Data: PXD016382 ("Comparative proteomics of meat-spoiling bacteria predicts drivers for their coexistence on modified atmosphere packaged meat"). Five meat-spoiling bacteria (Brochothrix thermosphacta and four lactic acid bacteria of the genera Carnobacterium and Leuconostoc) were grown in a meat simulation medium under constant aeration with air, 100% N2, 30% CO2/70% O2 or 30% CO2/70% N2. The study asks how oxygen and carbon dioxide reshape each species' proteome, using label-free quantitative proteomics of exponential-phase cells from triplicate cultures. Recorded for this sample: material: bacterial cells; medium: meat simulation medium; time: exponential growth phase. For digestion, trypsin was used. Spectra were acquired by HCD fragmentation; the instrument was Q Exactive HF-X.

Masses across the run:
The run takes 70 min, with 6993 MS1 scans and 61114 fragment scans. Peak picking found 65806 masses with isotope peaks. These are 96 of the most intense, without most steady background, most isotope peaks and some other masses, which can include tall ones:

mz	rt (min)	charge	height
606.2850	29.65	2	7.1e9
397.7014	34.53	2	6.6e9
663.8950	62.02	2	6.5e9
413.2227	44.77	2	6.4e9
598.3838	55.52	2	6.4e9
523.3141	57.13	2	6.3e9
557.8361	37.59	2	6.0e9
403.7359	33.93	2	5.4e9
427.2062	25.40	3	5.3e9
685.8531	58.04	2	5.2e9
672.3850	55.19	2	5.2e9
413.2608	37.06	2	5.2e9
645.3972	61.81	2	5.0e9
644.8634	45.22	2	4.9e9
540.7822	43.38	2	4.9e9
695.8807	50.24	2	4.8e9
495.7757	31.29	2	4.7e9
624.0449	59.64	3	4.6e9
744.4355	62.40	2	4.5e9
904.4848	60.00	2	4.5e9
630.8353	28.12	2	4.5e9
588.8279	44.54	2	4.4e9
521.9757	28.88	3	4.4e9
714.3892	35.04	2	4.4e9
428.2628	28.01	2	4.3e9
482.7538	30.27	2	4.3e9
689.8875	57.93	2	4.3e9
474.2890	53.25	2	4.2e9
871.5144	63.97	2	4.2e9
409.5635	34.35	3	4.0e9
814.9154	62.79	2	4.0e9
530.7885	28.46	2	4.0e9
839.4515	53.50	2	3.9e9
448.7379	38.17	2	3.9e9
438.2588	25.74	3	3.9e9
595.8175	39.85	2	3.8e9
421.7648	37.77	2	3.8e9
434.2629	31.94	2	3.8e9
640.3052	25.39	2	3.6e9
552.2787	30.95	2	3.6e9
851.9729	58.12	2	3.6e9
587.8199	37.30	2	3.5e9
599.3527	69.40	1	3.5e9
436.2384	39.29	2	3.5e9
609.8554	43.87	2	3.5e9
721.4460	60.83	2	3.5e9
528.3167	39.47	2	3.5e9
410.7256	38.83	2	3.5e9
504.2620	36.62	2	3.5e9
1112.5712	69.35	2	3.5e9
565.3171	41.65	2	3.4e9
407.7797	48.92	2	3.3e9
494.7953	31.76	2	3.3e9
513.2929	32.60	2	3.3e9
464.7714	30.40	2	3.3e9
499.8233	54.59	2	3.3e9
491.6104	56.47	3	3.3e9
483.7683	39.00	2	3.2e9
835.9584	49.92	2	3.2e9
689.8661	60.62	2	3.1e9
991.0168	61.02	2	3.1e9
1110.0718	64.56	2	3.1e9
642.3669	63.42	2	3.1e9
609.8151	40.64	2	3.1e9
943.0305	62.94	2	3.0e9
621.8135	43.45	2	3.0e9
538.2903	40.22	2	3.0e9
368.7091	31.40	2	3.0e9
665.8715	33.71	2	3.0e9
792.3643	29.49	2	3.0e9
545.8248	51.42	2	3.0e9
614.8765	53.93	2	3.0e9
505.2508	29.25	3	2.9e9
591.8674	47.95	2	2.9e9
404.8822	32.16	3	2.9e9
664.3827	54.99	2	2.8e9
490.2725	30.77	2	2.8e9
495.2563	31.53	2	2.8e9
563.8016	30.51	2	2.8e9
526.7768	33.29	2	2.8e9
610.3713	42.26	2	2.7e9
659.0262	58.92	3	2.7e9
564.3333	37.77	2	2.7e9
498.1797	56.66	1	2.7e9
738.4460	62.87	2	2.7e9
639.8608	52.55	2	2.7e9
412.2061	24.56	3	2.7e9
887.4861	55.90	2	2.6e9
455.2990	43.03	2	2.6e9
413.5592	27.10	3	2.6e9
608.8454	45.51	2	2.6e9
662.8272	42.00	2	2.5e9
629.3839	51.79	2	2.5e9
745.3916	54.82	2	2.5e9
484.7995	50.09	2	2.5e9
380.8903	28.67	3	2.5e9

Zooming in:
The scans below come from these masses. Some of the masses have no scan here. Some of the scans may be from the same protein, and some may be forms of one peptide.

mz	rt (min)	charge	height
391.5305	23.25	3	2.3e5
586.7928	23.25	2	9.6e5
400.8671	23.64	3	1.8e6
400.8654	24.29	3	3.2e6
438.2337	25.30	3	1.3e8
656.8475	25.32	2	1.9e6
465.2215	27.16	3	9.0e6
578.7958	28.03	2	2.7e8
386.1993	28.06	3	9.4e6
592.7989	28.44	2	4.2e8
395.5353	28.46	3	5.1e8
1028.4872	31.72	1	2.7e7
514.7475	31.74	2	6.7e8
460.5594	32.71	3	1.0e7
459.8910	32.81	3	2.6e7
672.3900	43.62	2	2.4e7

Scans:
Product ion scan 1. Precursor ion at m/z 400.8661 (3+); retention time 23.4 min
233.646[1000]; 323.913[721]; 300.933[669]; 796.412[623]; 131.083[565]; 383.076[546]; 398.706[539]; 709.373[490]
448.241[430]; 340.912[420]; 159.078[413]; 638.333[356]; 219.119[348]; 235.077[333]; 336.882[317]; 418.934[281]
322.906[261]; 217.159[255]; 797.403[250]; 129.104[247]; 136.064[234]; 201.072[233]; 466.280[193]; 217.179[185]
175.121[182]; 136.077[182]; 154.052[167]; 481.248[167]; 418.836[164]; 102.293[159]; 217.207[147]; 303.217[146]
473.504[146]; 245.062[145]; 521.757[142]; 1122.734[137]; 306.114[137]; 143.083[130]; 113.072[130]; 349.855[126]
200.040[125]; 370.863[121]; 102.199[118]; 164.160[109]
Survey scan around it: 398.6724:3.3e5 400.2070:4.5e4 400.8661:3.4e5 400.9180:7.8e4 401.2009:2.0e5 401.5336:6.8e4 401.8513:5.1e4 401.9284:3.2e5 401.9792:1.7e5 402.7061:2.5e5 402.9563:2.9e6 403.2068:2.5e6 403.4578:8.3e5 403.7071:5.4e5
Peak identities:
| m/z | ion |
|---|---|
| 175.121 | y1 +R |
| 303.217 | y2 +K |
| 466.280 | y3 +Y |
| 233.646 | y3^2 |
| 638.333 | y5 +GD |
| 709.373 | y6 +A |
| 796.412 | y7 +S |
| 398.706 | y7^2 |
| 448.241 | y8^2 +V |
| 521.757 | y9^2 +M(+15.99) |
| 159.078 | b2 +AS |
| 306.114 | b3 +M(+15.99) |
| 131.083 | a2 |
| 136.077 | immonium Y |
Peptide: ASM(+15.99)VSAGDYKR (secure, 99%)
From: Large ribosomal subunit protein bL35 (rpmI, A0A2R7ZZ79)

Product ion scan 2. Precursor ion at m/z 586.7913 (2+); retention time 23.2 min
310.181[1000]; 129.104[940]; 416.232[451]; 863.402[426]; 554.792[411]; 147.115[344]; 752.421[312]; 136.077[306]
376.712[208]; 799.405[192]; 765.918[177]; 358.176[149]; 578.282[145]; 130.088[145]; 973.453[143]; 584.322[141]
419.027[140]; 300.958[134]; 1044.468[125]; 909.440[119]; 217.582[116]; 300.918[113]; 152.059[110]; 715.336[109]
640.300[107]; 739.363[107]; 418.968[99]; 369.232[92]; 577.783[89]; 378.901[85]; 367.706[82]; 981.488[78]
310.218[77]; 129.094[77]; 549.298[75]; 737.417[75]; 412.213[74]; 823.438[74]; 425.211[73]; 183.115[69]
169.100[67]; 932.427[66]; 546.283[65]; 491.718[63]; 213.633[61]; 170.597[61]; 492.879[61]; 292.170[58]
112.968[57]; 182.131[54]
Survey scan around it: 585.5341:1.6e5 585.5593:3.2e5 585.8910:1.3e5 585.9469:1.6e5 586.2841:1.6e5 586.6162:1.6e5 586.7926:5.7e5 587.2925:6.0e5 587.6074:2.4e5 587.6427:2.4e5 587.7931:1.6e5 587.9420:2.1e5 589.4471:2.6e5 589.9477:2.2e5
Peak identities:
| m/z | ion |
|---|---|
| 147.115 | y1 +K |
| 310.181 | y2 +Y |
| 425.211 | y3 +D |
| 640.300 | y6 +SAG |
| 739.363 | y7 +V |
| 973.453 | y9 +SM(+15.99) |
| 1044.468 | y10 +A |
| 863.402 | b9 |
| 129.104 | y1-H2O |
| 130.088 | y1-NH3 |
| 292.170 | y2-H2O |
| 909.440 | y9-CH4SO |
| 182.131 | b2-H2O |
| 183.115 | b2-NH3 |
| 799.405 | b9-CH4SO |
| 554.792 | prec-CH4SO^2 |
| 577.783 | prec-H2O^2 |
| 578.282 | prec-NH3^2 |
| 136.077 | immonium Y |
Peptide: KASM(+15.99)VSAGDYK (secure, 99%)
From: Large ribosomal subunit protein bL35 (rpmI, A0A2R7ZZ79)

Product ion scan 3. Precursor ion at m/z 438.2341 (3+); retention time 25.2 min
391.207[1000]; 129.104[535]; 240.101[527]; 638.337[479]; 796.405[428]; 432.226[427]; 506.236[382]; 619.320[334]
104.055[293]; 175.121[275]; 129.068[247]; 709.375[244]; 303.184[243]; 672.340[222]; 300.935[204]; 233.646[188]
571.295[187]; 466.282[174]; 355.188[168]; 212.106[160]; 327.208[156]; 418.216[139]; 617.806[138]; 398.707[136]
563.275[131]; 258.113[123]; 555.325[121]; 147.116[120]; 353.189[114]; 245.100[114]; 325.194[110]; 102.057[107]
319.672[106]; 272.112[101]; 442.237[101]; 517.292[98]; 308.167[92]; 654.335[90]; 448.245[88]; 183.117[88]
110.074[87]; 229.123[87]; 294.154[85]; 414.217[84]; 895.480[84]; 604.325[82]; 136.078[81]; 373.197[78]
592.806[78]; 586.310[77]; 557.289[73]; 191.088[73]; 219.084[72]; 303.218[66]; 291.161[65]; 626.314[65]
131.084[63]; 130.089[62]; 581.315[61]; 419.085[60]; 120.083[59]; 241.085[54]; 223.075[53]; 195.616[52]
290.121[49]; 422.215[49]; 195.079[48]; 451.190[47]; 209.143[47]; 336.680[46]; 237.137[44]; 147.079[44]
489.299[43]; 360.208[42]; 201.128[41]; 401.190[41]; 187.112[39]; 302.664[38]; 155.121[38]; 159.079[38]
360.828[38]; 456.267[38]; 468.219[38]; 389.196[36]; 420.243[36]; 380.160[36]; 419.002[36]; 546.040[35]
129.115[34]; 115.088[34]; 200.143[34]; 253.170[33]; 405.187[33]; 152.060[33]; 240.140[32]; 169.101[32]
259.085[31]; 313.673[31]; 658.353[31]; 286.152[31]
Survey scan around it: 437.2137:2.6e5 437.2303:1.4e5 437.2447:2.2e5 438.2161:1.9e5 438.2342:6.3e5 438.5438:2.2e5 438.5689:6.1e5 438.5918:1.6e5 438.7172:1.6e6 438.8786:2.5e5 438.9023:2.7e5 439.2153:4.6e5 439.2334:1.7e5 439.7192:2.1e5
Relative to scan 1, the neutral mass is about 112.10 Da heavier. Recurring here: that scan's y2, y3, y3^2, y5, y6, y7, y7^2 and y8^2. Shifted by that mass: that scan's b3 to 418.216 (b4 here).
Peak identities:
| m/z | ion |
|---|---|
| 175.121 | y1 +R |
| 303.218 | y2 +K |
| 466.282 | y3 +Y |
| 233.646 | y3^2 |
| 581.315 | y4 +D |
| 291.161 | y4^2 |
| 638.337 | y5 +G |
| 319.672 | y5^2 |
| 709.375 | y6 +A |
| 355.188 | y6^2 |
| 796.405 | y7 +S |
| 398.707 | y7^2 |
| 895.480 | y8 +V |
| 448.245 | y8^2 |
| 557.289 | y10^2 +SM |
| 592.806 | y11^2 +A |
| 200.143 | b2 +KA |
| 418.216 | b4 +SM |
| 517.292 | b5 +V |
| 604.325 | b6 +S |
| 302.664 | b6^2 |
| 183.117 | b2-NH3 |
| 401.190 | b4-NH3 |
| 586.310 | b6-H2O |
| 294.154 | b6-NH3^2 |
| 432.226 | prec-H2O^3 |
| 272.112 | internal ASM-H2O |
| 290.121 | internal ASM |
| 405.187 | internal SMVS |
| 104.055 | immonium M |
| 129.115 | immonium R |
| 136.078 | immonium Y |
Peptide: KASMVSAGDYKR (secure, 99%)
From: Large ribosomal subunit protein bL35 (rpmI, A0A2R7ZZ79)

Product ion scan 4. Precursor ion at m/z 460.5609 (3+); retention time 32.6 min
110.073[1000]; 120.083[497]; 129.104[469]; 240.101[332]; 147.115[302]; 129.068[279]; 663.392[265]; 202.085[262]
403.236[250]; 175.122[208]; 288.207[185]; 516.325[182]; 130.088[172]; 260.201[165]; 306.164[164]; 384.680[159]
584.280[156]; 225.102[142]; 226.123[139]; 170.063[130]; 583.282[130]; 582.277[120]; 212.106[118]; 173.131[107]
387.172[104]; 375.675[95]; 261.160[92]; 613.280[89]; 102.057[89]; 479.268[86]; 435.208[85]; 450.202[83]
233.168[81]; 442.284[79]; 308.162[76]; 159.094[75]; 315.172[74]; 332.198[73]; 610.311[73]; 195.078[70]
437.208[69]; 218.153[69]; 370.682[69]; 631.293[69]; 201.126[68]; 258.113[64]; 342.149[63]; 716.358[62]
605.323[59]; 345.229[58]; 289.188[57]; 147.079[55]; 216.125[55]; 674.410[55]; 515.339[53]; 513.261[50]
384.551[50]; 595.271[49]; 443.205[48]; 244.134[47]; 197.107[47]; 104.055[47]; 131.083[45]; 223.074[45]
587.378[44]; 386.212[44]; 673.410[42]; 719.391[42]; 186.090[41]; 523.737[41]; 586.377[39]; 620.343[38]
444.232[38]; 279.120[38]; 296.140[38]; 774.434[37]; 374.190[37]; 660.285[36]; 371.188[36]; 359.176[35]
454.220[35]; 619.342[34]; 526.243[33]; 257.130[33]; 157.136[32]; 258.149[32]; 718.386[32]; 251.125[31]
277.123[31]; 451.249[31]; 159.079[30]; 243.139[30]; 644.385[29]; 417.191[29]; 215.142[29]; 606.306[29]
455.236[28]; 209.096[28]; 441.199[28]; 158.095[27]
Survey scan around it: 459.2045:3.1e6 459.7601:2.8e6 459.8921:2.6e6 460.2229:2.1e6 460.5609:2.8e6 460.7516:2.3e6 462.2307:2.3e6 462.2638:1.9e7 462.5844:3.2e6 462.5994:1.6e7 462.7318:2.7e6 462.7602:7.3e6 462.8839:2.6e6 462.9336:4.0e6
Peak identities:
| m/z | ion |
|---|---|
| 147.115 | y1 +K |
| 261.160 | y2 +N |
| 131.083 | y2^2 |
| 332.198 | y3 +A |
| 479.268 | y4 +F |
| 610.311 | y5 +M |
| 374.190 | y6^2 +H |
| 225.102 | b2 +HS |
| 296.140 | b3 +A |
| 631.293 | b6 +FTS |
| 384.680 | b7^2 +H |
| 450.202 | b8^2 +M |
| 523.737 | b9^2 +F |
| 129.104 | y1-H2O |
| 130.088 | y1-NH3 |
| 244.134 | y2-NH3 |
| 315.172 | y3-NH3 |
| 526.243 | b5-H2O |
| 613.280 | b6-H2O |
| 375.675 | b7-H2O^2 |
| 441.199 | b8-H2O^2 |
| 197.107 | a2 |
| 454.220 | prec-NH3^3 |
| 104.055 | immonium M |
| 110.073 | immonium H |
| 120.083 | immonium F |
Peptide: HSAFTSHMFANK via the M+2 peak (secure, 99%)
From: Large ribosomal subunit protein bL35 (rpmI, A0A2R7ZZ79)

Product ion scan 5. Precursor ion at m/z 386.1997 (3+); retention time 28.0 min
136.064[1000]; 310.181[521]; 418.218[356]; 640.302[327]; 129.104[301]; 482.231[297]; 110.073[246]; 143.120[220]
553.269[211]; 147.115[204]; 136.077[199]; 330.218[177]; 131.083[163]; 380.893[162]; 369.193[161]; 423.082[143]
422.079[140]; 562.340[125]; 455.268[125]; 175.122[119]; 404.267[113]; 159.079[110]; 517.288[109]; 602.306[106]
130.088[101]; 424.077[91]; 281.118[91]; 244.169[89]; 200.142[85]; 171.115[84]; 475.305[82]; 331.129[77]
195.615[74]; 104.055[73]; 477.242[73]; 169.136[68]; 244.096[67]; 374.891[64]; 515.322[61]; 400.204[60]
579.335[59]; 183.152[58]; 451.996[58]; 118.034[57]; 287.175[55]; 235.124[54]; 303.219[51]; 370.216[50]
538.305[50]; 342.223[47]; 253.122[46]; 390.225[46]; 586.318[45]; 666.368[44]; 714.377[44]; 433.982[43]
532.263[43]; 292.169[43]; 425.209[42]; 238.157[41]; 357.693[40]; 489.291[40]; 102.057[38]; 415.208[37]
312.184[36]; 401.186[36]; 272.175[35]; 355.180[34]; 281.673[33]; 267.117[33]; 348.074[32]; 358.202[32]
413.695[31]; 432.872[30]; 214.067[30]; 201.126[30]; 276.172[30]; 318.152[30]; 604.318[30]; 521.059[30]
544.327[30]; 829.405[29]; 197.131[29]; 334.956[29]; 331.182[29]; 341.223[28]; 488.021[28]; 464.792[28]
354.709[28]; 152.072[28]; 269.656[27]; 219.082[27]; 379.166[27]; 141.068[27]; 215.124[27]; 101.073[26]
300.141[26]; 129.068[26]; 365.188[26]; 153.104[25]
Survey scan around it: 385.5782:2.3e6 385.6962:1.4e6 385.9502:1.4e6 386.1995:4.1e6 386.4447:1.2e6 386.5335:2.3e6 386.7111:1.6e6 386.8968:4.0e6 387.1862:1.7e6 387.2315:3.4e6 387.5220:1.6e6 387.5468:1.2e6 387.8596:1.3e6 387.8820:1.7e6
Relative to scan 2, the neutral mass is about 15.99 Da lighter. Recurring here: that scan's y1, y2, y3 and y6.
Peak identities:
| m/z | ion |
|---|---|
| 147.115 | y1 +K |
| 310.181 | y2 +Y |
| 425.209 | y3 +D |
| 482.231 | y4 +G |
| 553.269 | y5 +A |
| 640.302 | y6 +S |
| 200.142 | b2 +KA |
| 287.175 | b3 +S |
| 418.218 | b4 +M |
| 517.288 | b5 +V |
| 604.318 | b6 +S |
| 129.104 | y1-H2O |
| 130.088 | y1-NH3 |
| 292.169 | y2-H2O |
| 400.204 | b4-H2O |
| 714.377 | b8-H2O |
| 357.693 | b8-H2O^2 |
| 829.405 | b9-H2O |
| 415.208 | b9-H2O^2 |
| 390.225 | a4 |
| 489.291 | a5 |
| 244.096 | internal AGD |
| 300.141 | internal SMV-H2O |
| 318.152 | internal SMV |
| 331.129 | internal SAGD |
| 104.055 | immonium M |
| 136.077 | immonium Y |
Peptide: KASMVSAGDYK (secure, 99%)
From: Large ribosomal subunit protein bL35 (rpmI, A0A2R7ZZ79)

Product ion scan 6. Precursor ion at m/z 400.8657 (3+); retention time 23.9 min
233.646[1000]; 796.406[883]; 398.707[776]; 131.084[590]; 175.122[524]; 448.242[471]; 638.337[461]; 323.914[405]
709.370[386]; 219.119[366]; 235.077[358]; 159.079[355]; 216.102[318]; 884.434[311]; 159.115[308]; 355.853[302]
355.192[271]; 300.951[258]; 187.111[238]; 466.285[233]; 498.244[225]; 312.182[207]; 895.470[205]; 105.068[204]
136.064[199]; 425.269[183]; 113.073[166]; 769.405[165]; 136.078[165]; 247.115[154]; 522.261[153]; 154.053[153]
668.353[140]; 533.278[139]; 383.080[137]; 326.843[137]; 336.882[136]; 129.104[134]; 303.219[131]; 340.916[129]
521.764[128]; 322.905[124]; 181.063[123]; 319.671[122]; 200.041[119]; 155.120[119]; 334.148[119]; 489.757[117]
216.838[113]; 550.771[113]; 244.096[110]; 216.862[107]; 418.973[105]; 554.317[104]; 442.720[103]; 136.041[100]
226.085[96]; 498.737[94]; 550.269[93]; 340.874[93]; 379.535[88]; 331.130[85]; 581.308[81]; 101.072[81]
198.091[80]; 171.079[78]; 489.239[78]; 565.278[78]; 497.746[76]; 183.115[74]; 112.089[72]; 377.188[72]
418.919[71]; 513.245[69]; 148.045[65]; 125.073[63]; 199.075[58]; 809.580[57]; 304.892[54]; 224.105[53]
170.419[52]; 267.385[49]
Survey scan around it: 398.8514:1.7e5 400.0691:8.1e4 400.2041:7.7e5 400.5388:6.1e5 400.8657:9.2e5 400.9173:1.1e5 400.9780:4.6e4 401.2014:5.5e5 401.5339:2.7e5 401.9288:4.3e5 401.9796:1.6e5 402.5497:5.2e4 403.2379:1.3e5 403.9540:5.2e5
The same precursor as scan 1 and at about the same time. The peaks in common include scan 1's y3, y3^2, y5, y6, y7, y7^2, y8^2 and y9^2.
Peak identities:
| m/z | ion |
|---|---|
| 175.122 | y1 +R |
| 303.219 | y2 +K |
| 466.285 | y3 +Y |
| 233.646 | y3^2 |
| 581.308 | y4 +D |
| 638.337 | y5 +G |
| 319.671 | y5^2 |
| 709.370 | y6 +A |
| 355.192 | y6^2 |
| 796.406 | y7 +S |
| 398.707 | y7^2 |
| 895.470 | y8 +V |
| 448.242 | y8^2 |
| 521.764 | y9^2 +M(+15.99) |
| 565.278 | y10^2 +S |
| 377.188 | y10^3 |
| 159.079 | b2 +AS |
| 513.245 | y9-NH3^2 |
| 533.278 | y10-CH4SO^2 |
| 131.084 | a2 |
| 379.535 | prec-CH4SO^3 |
| 198.091 | internal SAG-H2O |
| 216.102 | internal SAG |
| 219.119 | internal M(+15.99)V-CO |
| 235.077 | internal SM(+15.99) |
| 244.096 | internal AGD |
| 247.115 | internal M(+15.99)V |
| 331.130 | internal SAGD |
| 334.148 | internal SM(+15.99)V |
| 112.089 | immonium R-NH3 |
| 136.078 | immonium Y |
| 522.261 | y9^2+i |
Peptide: ASM(+15.99)VSAGDYKR (secure, 99%)
From: Large ribosomal subunit protein bL35 (rpmI, A0A2R7ZZ79)
Likely also present: VSQDTNELHR [z=3] - b2 187.111, y2 312.182, y3 425.269, y4 554.317, y5 668.353, y6 769.405, y7 884.434

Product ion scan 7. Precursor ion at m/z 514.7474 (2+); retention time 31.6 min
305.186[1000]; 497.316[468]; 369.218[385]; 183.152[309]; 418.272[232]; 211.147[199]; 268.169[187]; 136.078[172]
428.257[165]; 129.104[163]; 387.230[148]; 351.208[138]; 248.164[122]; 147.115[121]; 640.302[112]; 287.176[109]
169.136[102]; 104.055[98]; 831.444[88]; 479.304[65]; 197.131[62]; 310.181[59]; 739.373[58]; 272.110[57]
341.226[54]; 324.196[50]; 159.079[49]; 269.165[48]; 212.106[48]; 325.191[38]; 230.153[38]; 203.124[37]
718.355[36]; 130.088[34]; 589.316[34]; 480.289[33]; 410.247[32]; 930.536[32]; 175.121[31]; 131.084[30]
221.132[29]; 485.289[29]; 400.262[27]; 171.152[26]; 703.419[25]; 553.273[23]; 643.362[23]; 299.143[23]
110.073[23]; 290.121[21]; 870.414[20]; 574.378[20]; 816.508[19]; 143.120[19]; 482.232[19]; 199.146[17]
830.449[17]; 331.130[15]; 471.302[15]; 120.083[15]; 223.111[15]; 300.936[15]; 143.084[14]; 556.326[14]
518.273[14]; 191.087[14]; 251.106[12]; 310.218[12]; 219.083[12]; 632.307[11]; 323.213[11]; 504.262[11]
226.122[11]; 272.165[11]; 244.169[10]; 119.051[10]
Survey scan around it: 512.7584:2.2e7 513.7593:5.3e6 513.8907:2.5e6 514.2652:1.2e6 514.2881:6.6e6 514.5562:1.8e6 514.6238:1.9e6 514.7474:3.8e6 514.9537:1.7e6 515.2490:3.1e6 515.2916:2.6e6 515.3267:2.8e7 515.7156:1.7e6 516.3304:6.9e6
Relative to scan 5, this peptide measures about 128.10 Da lighter. The peaks in common include scan 5's y1, y2, y4, y5 and y6. Moved by the same mass: that scan's b3 to 159.079 (b2 here), b4 to 290.121 (b3 here).
Peak identities:
| m/z | ion |
|---|---|
| 147.115 | y1 +K |
| 310.181 | y2 +Y |
| 482.232 | y4 +GD |
| 553.273 | y5 +A |
| 640.302 | y6 +S |
| 739.373 | y7 +V |
| 870.414 | y8 +M |
| 159.079 | b2 +AS |
| 290.121 | b3 +M |
| 129.104 | y1-H2O |
| 130.088 | y1-NH3 |
| 272.110 | b3-H2O |
| 131.084 | a2 |
| 104.055 | immonium M |
| 136.078 | immonium Y |
Peptide: ASMVSAGDYK (probable, 90%)
From: Large ribosomal subunit protein bL35 (rpmI, A0A2R7ZZ79)
Likely also present: PNIESAIKR [z=2] - y1 175.121, b2 212.106, b3 325.191, y5 574.378, y6 703.419, y7 816.508

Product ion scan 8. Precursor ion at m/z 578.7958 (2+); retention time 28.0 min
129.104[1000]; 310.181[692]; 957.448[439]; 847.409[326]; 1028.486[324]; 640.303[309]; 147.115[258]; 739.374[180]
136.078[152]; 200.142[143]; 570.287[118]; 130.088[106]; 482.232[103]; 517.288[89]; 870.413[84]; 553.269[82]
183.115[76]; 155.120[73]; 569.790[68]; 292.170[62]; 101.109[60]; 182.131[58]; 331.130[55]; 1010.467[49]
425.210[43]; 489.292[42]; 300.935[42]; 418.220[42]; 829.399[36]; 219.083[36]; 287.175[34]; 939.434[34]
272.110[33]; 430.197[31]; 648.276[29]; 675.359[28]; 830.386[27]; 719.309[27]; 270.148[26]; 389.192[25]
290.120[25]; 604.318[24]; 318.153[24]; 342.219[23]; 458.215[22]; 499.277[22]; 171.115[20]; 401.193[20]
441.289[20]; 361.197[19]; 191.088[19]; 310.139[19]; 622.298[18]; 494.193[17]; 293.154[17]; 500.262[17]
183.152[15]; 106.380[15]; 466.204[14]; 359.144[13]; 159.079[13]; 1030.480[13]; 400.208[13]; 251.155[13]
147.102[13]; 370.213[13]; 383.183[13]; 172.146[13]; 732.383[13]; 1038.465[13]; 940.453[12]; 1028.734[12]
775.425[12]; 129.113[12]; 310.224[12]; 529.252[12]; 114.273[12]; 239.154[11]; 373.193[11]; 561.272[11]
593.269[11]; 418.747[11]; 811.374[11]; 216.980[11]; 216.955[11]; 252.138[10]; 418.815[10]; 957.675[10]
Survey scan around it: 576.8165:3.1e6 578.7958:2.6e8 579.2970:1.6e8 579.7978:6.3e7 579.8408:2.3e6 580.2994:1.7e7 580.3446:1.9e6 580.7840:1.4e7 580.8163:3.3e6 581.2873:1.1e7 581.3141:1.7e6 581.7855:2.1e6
The same neutral mass as scan 5, in a different charge state and at about the same time. Recurring here: scan 5's b5, b6, y1, y2, y3, y4, y5 and y6.
Peak identities:
| m/z | ion |
|---|---|
| 147.115 | y1 +K |
| 310.181 | y2 +Y |
| 425.210 | y3 +D |
| 482.232 | y4 +G |
| 553.269 | y5 +A |
| 640.303 | y6 +S |
| 739.374 | y7 +V |
| 870.413 | y8 +M |
| 957.448 | y9 +S |
| 1028.486 | y10 +A |
| 200.142 | b2 +KA |
| 287.175 | b3 +S |
| 418.220 | b4 +M |
| 517.288 | b5 +V |
| 604.318 | b6 +S |
| 675.359 | b7 +A |
| 732.383 | b8 +G |
| 847.409 | b9 +D |
| 1010.467 | b10 +Y |
| 129.104 | y1-H2O |
| 130.088 | y1-NH3 |
| 292.170 | y2-H2O |
| 293.154 | y2-NH3 |
| 622.298 | y6-H2O |
| 939.434 | y9-H2O |
| 182.131 | b2-H2O |
| 183.115 | b2-NH3 |
| 270.148 | b3-NH3 |
| 400.208 | b4-H2O |
| 401.193 | b4-NH3 |
| 499.277 | b5-H2O |
| 500.262 | b5-NH3 |
| 829.399 | b9-H2O |
| 830.386 | b9-NH3 |
| 101.109 | a1 |
| 172.146 | a2 |
| 489.292 | a5 |
| 569.790 | prec-H2O^2 |
| 570.287 | prec-NH3^2 |
| 159.079 | internal AS |
| 191.088 | internal SM-CO |
| 219.083 | internal SM |
| 272.110 | internal ASM-H2O |
| 290.120 | internal ASM |
| 318.153 | internal SMV |
| 331.130 | internal SAGD |
| 389.192 | internal ASMV |
| 136.078 | immonium Y |
Peptide: KASMVSAGDYK (secure, 99%)
From: Large ribosomal subunit protein bL35 (rpmI, A0A2R7ZZ79)

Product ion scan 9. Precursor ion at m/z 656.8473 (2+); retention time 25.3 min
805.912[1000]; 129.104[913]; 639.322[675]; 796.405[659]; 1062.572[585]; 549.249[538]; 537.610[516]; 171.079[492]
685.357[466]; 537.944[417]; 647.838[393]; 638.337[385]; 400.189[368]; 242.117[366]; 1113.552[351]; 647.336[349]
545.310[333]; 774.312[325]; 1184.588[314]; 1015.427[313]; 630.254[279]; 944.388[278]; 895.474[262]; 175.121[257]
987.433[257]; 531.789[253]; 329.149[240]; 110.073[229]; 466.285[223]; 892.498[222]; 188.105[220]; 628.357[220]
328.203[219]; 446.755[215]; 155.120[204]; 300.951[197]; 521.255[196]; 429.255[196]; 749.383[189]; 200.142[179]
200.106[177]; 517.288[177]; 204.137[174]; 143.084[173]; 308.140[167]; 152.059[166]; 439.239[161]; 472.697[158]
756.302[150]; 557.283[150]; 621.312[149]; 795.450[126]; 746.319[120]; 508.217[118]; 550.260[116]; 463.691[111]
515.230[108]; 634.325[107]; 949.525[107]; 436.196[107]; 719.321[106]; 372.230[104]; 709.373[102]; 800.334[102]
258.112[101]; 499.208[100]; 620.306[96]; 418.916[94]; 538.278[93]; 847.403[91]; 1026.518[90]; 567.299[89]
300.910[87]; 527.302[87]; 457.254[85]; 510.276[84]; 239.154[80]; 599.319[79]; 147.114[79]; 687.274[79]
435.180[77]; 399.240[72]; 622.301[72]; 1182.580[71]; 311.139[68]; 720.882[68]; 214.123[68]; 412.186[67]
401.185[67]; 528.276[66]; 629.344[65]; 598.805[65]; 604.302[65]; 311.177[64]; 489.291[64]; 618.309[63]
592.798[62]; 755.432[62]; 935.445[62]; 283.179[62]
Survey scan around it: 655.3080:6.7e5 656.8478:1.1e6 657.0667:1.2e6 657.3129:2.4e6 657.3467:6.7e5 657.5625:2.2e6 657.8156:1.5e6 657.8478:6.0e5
Same neutral mass as scan 3, at another charge and at about the same time. Recurring here: scan 3's y1, y3, y5, y6, y7, y8, y10^2 and y11^2.
Peak identities:
| m/z | ion |
|---|---|
| 175.121 | y1 +R |
| 466.285 | y3 +YK |
| 638.337 | y5 +GD |
| 709.373 | y6 +A |
| 796.405 | y7 +S |
| 895.474 | y8 +V |
| 1026.518 | y9 +M |
| 1113.552 | y10 +S |
| 557.283 | y10^2 |
| 1184.588 | y11 +A |
| 592.798 | y11^2 |
| 200.142 | b2 +KA |
| 517.288 | b5 +SMV |
| 847.403 | b9 |
| 621.312 | y5-NH3 |
| 439.239 | y8-H2O^2 |
| 489.291 | a5 |
| 647.838 | prec-H2O^2 |
Peptide: KASMVSAGDYKR (secure, 99%)
From: Large ribosomal subunit protein bL35 (rpmI, A0A2R7ZZ79)

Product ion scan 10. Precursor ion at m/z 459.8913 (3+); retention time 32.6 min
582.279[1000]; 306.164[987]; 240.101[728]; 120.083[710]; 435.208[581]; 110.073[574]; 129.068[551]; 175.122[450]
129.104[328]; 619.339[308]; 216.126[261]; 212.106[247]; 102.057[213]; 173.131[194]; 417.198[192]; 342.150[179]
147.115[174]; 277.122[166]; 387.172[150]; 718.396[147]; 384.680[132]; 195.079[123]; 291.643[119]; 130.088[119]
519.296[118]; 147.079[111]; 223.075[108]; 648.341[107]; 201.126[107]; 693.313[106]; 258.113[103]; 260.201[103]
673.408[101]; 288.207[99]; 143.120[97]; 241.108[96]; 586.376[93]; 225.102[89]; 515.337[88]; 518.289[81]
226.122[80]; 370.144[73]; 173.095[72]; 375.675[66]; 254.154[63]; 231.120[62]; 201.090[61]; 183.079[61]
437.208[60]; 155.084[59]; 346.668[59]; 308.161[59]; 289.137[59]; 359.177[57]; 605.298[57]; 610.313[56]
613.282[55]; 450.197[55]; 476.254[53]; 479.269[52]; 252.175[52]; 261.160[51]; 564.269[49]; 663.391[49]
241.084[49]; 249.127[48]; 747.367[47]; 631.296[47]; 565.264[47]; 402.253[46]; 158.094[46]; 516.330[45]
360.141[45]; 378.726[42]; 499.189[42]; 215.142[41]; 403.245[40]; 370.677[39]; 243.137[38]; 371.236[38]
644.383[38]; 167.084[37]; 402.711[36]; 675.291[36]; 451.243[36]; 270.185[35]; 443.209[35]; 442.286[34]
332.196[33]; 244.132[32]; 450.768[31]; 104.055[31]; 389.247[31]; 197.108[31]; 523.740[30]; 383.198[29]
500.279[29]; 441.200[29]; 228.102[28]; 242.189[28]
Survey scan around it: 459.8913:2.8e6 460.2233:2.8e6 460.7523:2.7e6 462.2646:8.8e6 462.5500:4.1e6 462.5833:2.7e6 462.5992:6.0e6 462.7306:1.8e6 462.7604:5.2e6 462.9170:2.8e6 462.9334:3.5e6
Peak identities:
| m/z | ion |
|---|---|
| 147.115 | y1 +K |
| 261.160 | y2 +N |
| 332.196 | y3 +A |
| 479.269 | y4 +F |
| 610.313 | y5 +M |
| 747.367 | y6 +H |
| 225.102 | b2 +HS |
| 443.209 | b4 +AF |
| 631.296 | b6 +TS |
| 384.680 | b7^2 +H |
| 450.197 | b8^2 +M |
| 523.740 | b9^2 +F |
| 129.104 | y1-H2O |
| 130.088 | y1-NH3 |
| 244.132 | y2-NH3 |
| 613.282 | b6-H2O |
| 375.675 | b7-H2O^2 |
| 441.200 | b8-H2O^2 |
| 197.108 | a2 |
| 104.055 | immonium M |
| 110.073 | immonium H |
| 120.083 | immonium F |
Peptide: HSAFTSHMFANK (secure, 99%)
From: Large ribosomal subunit protein bL35 (rpmI, A0A2R7ZZ79)

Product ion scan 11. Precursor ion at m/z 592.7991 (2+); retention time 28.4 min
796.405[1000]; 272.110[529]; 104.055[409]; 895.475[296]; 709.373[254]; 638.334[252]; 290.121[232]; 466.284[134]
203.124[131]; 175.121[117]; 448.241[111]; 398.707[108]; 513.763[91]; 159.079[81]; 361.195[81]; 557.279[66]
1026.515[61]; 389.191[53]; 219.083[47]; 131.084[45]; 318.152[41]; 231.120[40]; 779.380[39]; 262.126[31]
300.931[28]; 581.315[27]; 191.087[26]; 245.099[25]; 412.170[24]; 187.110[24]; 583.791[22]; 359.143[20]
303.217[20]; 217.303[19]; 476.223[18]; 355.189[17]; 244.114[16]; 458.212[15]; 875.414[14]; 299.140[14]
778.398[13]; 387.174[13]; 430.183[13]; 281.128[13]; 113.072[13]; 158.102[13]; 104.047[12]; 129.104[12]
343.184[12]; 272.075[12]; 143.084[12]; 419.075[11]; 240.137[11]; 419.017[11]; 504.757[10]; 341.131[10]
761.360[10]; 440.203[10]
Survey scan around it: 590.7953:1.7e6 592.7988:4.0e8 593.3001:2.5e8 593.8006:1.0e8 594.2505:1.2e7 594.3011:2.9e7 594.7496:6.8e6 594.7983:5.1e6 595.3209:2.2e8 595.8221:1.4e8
Against scan 6, this peptide measures about 15.99 Da lighter. The peaks in common include that scan's y4, y5, y6, y6^2, y7, y7^2, y8 and y8^2. Moved by the same mass, divided by the ion's charge: that scan's y9^2 to 513.763, y10^2 to 557.279.
Peak identities:
| m/z | ion |
|---|---|
| 175.121 | y1 +R |
| 303.217 | y2 +K |
| 466.284 | y3 +Y |
| 581.315 | y4 +D |
| 638.334 | y5 +G |
| 709.373 | y6 +A |
| 355.189 | y6^2 |
| 796.405 | y7 +S |
| 398.707 | y7^2 |
| 895.475 | y8 +V |
| 448.241 | y8^2 |
| 1026.515 | y9 +M |
| 513.763 | y9^2 |
| 557.279 | y10^2 +S |
| 159.079 | b2 +AS |
| 290.121 | b3 +M |
| 389.191 | b4 +V |
| 476.223 | b5 +S |
| 778.398 | y7-H2O |
| 779.380 | y7-NH3 |
| 504.757 | y9-H2O^2 |
| 272.110 | b3-H2O |
| 458.212 | b5-H2O |
| 131.084 | a2 |
| 262.126 | a3 |
| 361.195 | a4 |
| 583.791 | prec-H2O^2 |
| 187.110 | internal VS |
| 191.087 | internal SM-CO |
| 203.124 | internal MV-CO |
| 219.083 | internal SM |
| 231.120 | internal MV |
| 318.152 | internal SMV |
| 104.055 | immonium M |
Peptide: ASMVSAGDYKR (secure, 99%)
From: Large ribosomal subunit protein bL35 (rpmI, A0A2R7ZZ79)

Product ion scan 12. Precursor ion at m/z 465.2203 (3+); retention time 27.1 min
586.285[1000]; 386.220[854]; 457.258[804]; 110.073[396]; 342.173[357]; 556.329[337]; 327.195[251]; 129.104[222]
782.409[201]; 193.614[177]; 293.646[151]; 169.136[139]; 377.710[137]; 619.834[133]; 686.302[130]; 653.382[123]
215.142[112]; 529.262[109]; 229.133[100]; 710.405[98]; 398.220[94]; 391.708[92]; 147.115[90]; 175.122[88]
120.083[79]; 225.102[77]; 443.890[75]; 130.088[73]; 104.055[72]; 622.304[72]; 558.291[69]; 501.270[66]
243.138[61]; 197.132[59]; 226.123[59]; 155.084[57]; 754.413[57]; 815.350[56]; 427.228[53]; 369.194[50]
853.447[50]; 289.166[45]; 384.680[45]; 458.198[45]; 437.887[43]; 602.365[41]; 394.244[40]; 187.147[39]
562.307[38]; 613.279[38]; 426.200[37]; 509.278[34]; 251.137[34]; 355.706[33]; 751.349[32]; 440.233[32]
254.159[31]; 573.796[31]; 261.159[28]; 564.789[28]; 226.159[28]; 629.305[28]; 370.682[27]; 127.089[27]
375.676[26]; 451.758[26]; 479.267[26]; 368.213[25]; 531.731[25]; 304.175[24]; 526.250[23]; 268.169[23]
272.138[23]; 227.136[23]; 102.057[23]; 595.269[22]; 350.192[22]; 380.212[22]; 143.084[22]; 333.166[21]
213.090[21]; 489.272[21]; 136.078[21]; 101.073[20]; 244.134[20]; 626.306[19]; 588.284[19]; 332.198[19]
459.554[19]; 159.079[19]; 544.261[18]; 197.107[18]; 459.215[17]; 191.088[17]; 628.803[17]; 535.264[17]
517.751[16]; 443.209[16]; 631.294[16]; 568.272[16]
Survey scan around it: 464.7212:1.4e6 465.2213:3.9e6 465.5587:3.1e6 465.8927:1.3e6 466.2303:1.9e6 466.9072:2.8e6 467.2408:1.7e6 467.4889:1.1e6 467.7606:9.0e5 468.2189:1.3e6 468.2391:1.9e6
Compared with scan 10, the neutral mass is about 15.99 Da heavier. Recurring here: scan 10's b2, b4, b6, b7^2, y1, y2, y3 and y4. Moved by the same mass, divided by the ion's charge: scan 10's b8^2 to 458.198, b9^2 to 531.731, y5 to 626.306.
Peak identities:
| m/z | ion |
|---|---|
| 147.115 | y1 +K |
| 261.159 | y2 +N |
| 332.198 | y3 +A |
| 479.267 | y4 +F |
| 626.306 | y5 +M(+15.99) |
| 628.803 | y11^2 |
| 225.102 | b2 +HS |
| 443.209 | b4 +AF |
| 544.261 | b5 +T |
| 631.294 | b6 +S |
| 384.680 | b7^2 +H |
| 458.198 | b8^2 +M(+15.99) |
| 531.731 | b9^2 +F |
| 129.104 | y1-H2O |
| 130.088 | y1-NH3 |
| 244.134 | y2-NH3 |
| 562.307 | y5-CH4SO |
| 526.250 | b5-H2O |
| 613.279 | b6-H2O |
| 375.676 | b7-H2O^2 |
| 197.107 | a2 |
| 443.890 | prec-CH4SO^3 |
| 459.215 | prec-H2O^3 |
| 104.055 | immonium M |
| 110.073 | immonium H |
| 120.083 | immonium F |
| 459.554 | prec-H2O^3+i |
Peptide: HSAFTSHM(+15.99)FANK (probable, 90%)
From: Large ribosomal subunit protein bL35 (rpmI, A0A2R7ZZ79)

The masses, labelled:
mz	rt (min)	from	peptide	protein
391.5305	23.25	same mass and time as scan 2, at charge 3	KASM(+15.99)VSAGDYK	rpmI
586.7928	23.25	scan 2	KASM(+15.99)VSAGDYK	rpmI
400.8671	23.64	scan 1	ASM(+15.99)VSAGDYKR	rpmI
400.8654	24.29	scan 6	ASM(+15.99)VSAGDYKR	rpmI
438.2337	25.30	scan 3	KASMVSAGDYKR	rpmI
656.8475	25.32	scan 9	KASMVSAGDYKR	rpmI
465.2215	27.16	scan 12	HSAFTSHM(+15.99)FANK	rpmI
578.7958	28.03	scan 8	KASMVSAGDYK	rpmI
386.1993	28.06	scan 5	KASMVSAGDYK	rpmI
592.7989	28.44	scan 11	ASMVSAGDYKR	rpmI
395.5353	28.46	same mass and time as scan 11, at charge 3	ASMVSAGDYKR	rpmI
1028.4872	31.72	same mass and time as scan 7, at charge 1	ASMVSAGDYK	rpmI
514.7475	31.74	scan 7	ASMVSAGDYK	rpmI
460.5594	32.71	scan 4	HSAFTSHMFANK via the M+2 peak	rpmI
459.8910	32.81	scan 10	HSAFTSHMFANK	rpmI
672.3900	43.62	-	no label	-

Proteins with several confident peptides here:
- Scans 1, 2, 3, 4, 5, 6, 7, 8, 9, 10, 11 and 12: 5 peptides of Large ribosomal subunit protein bL35 (rpmI, A0A2R7ZZ79). These scans cover residues 25-36 and 46-57 of its 66 residues.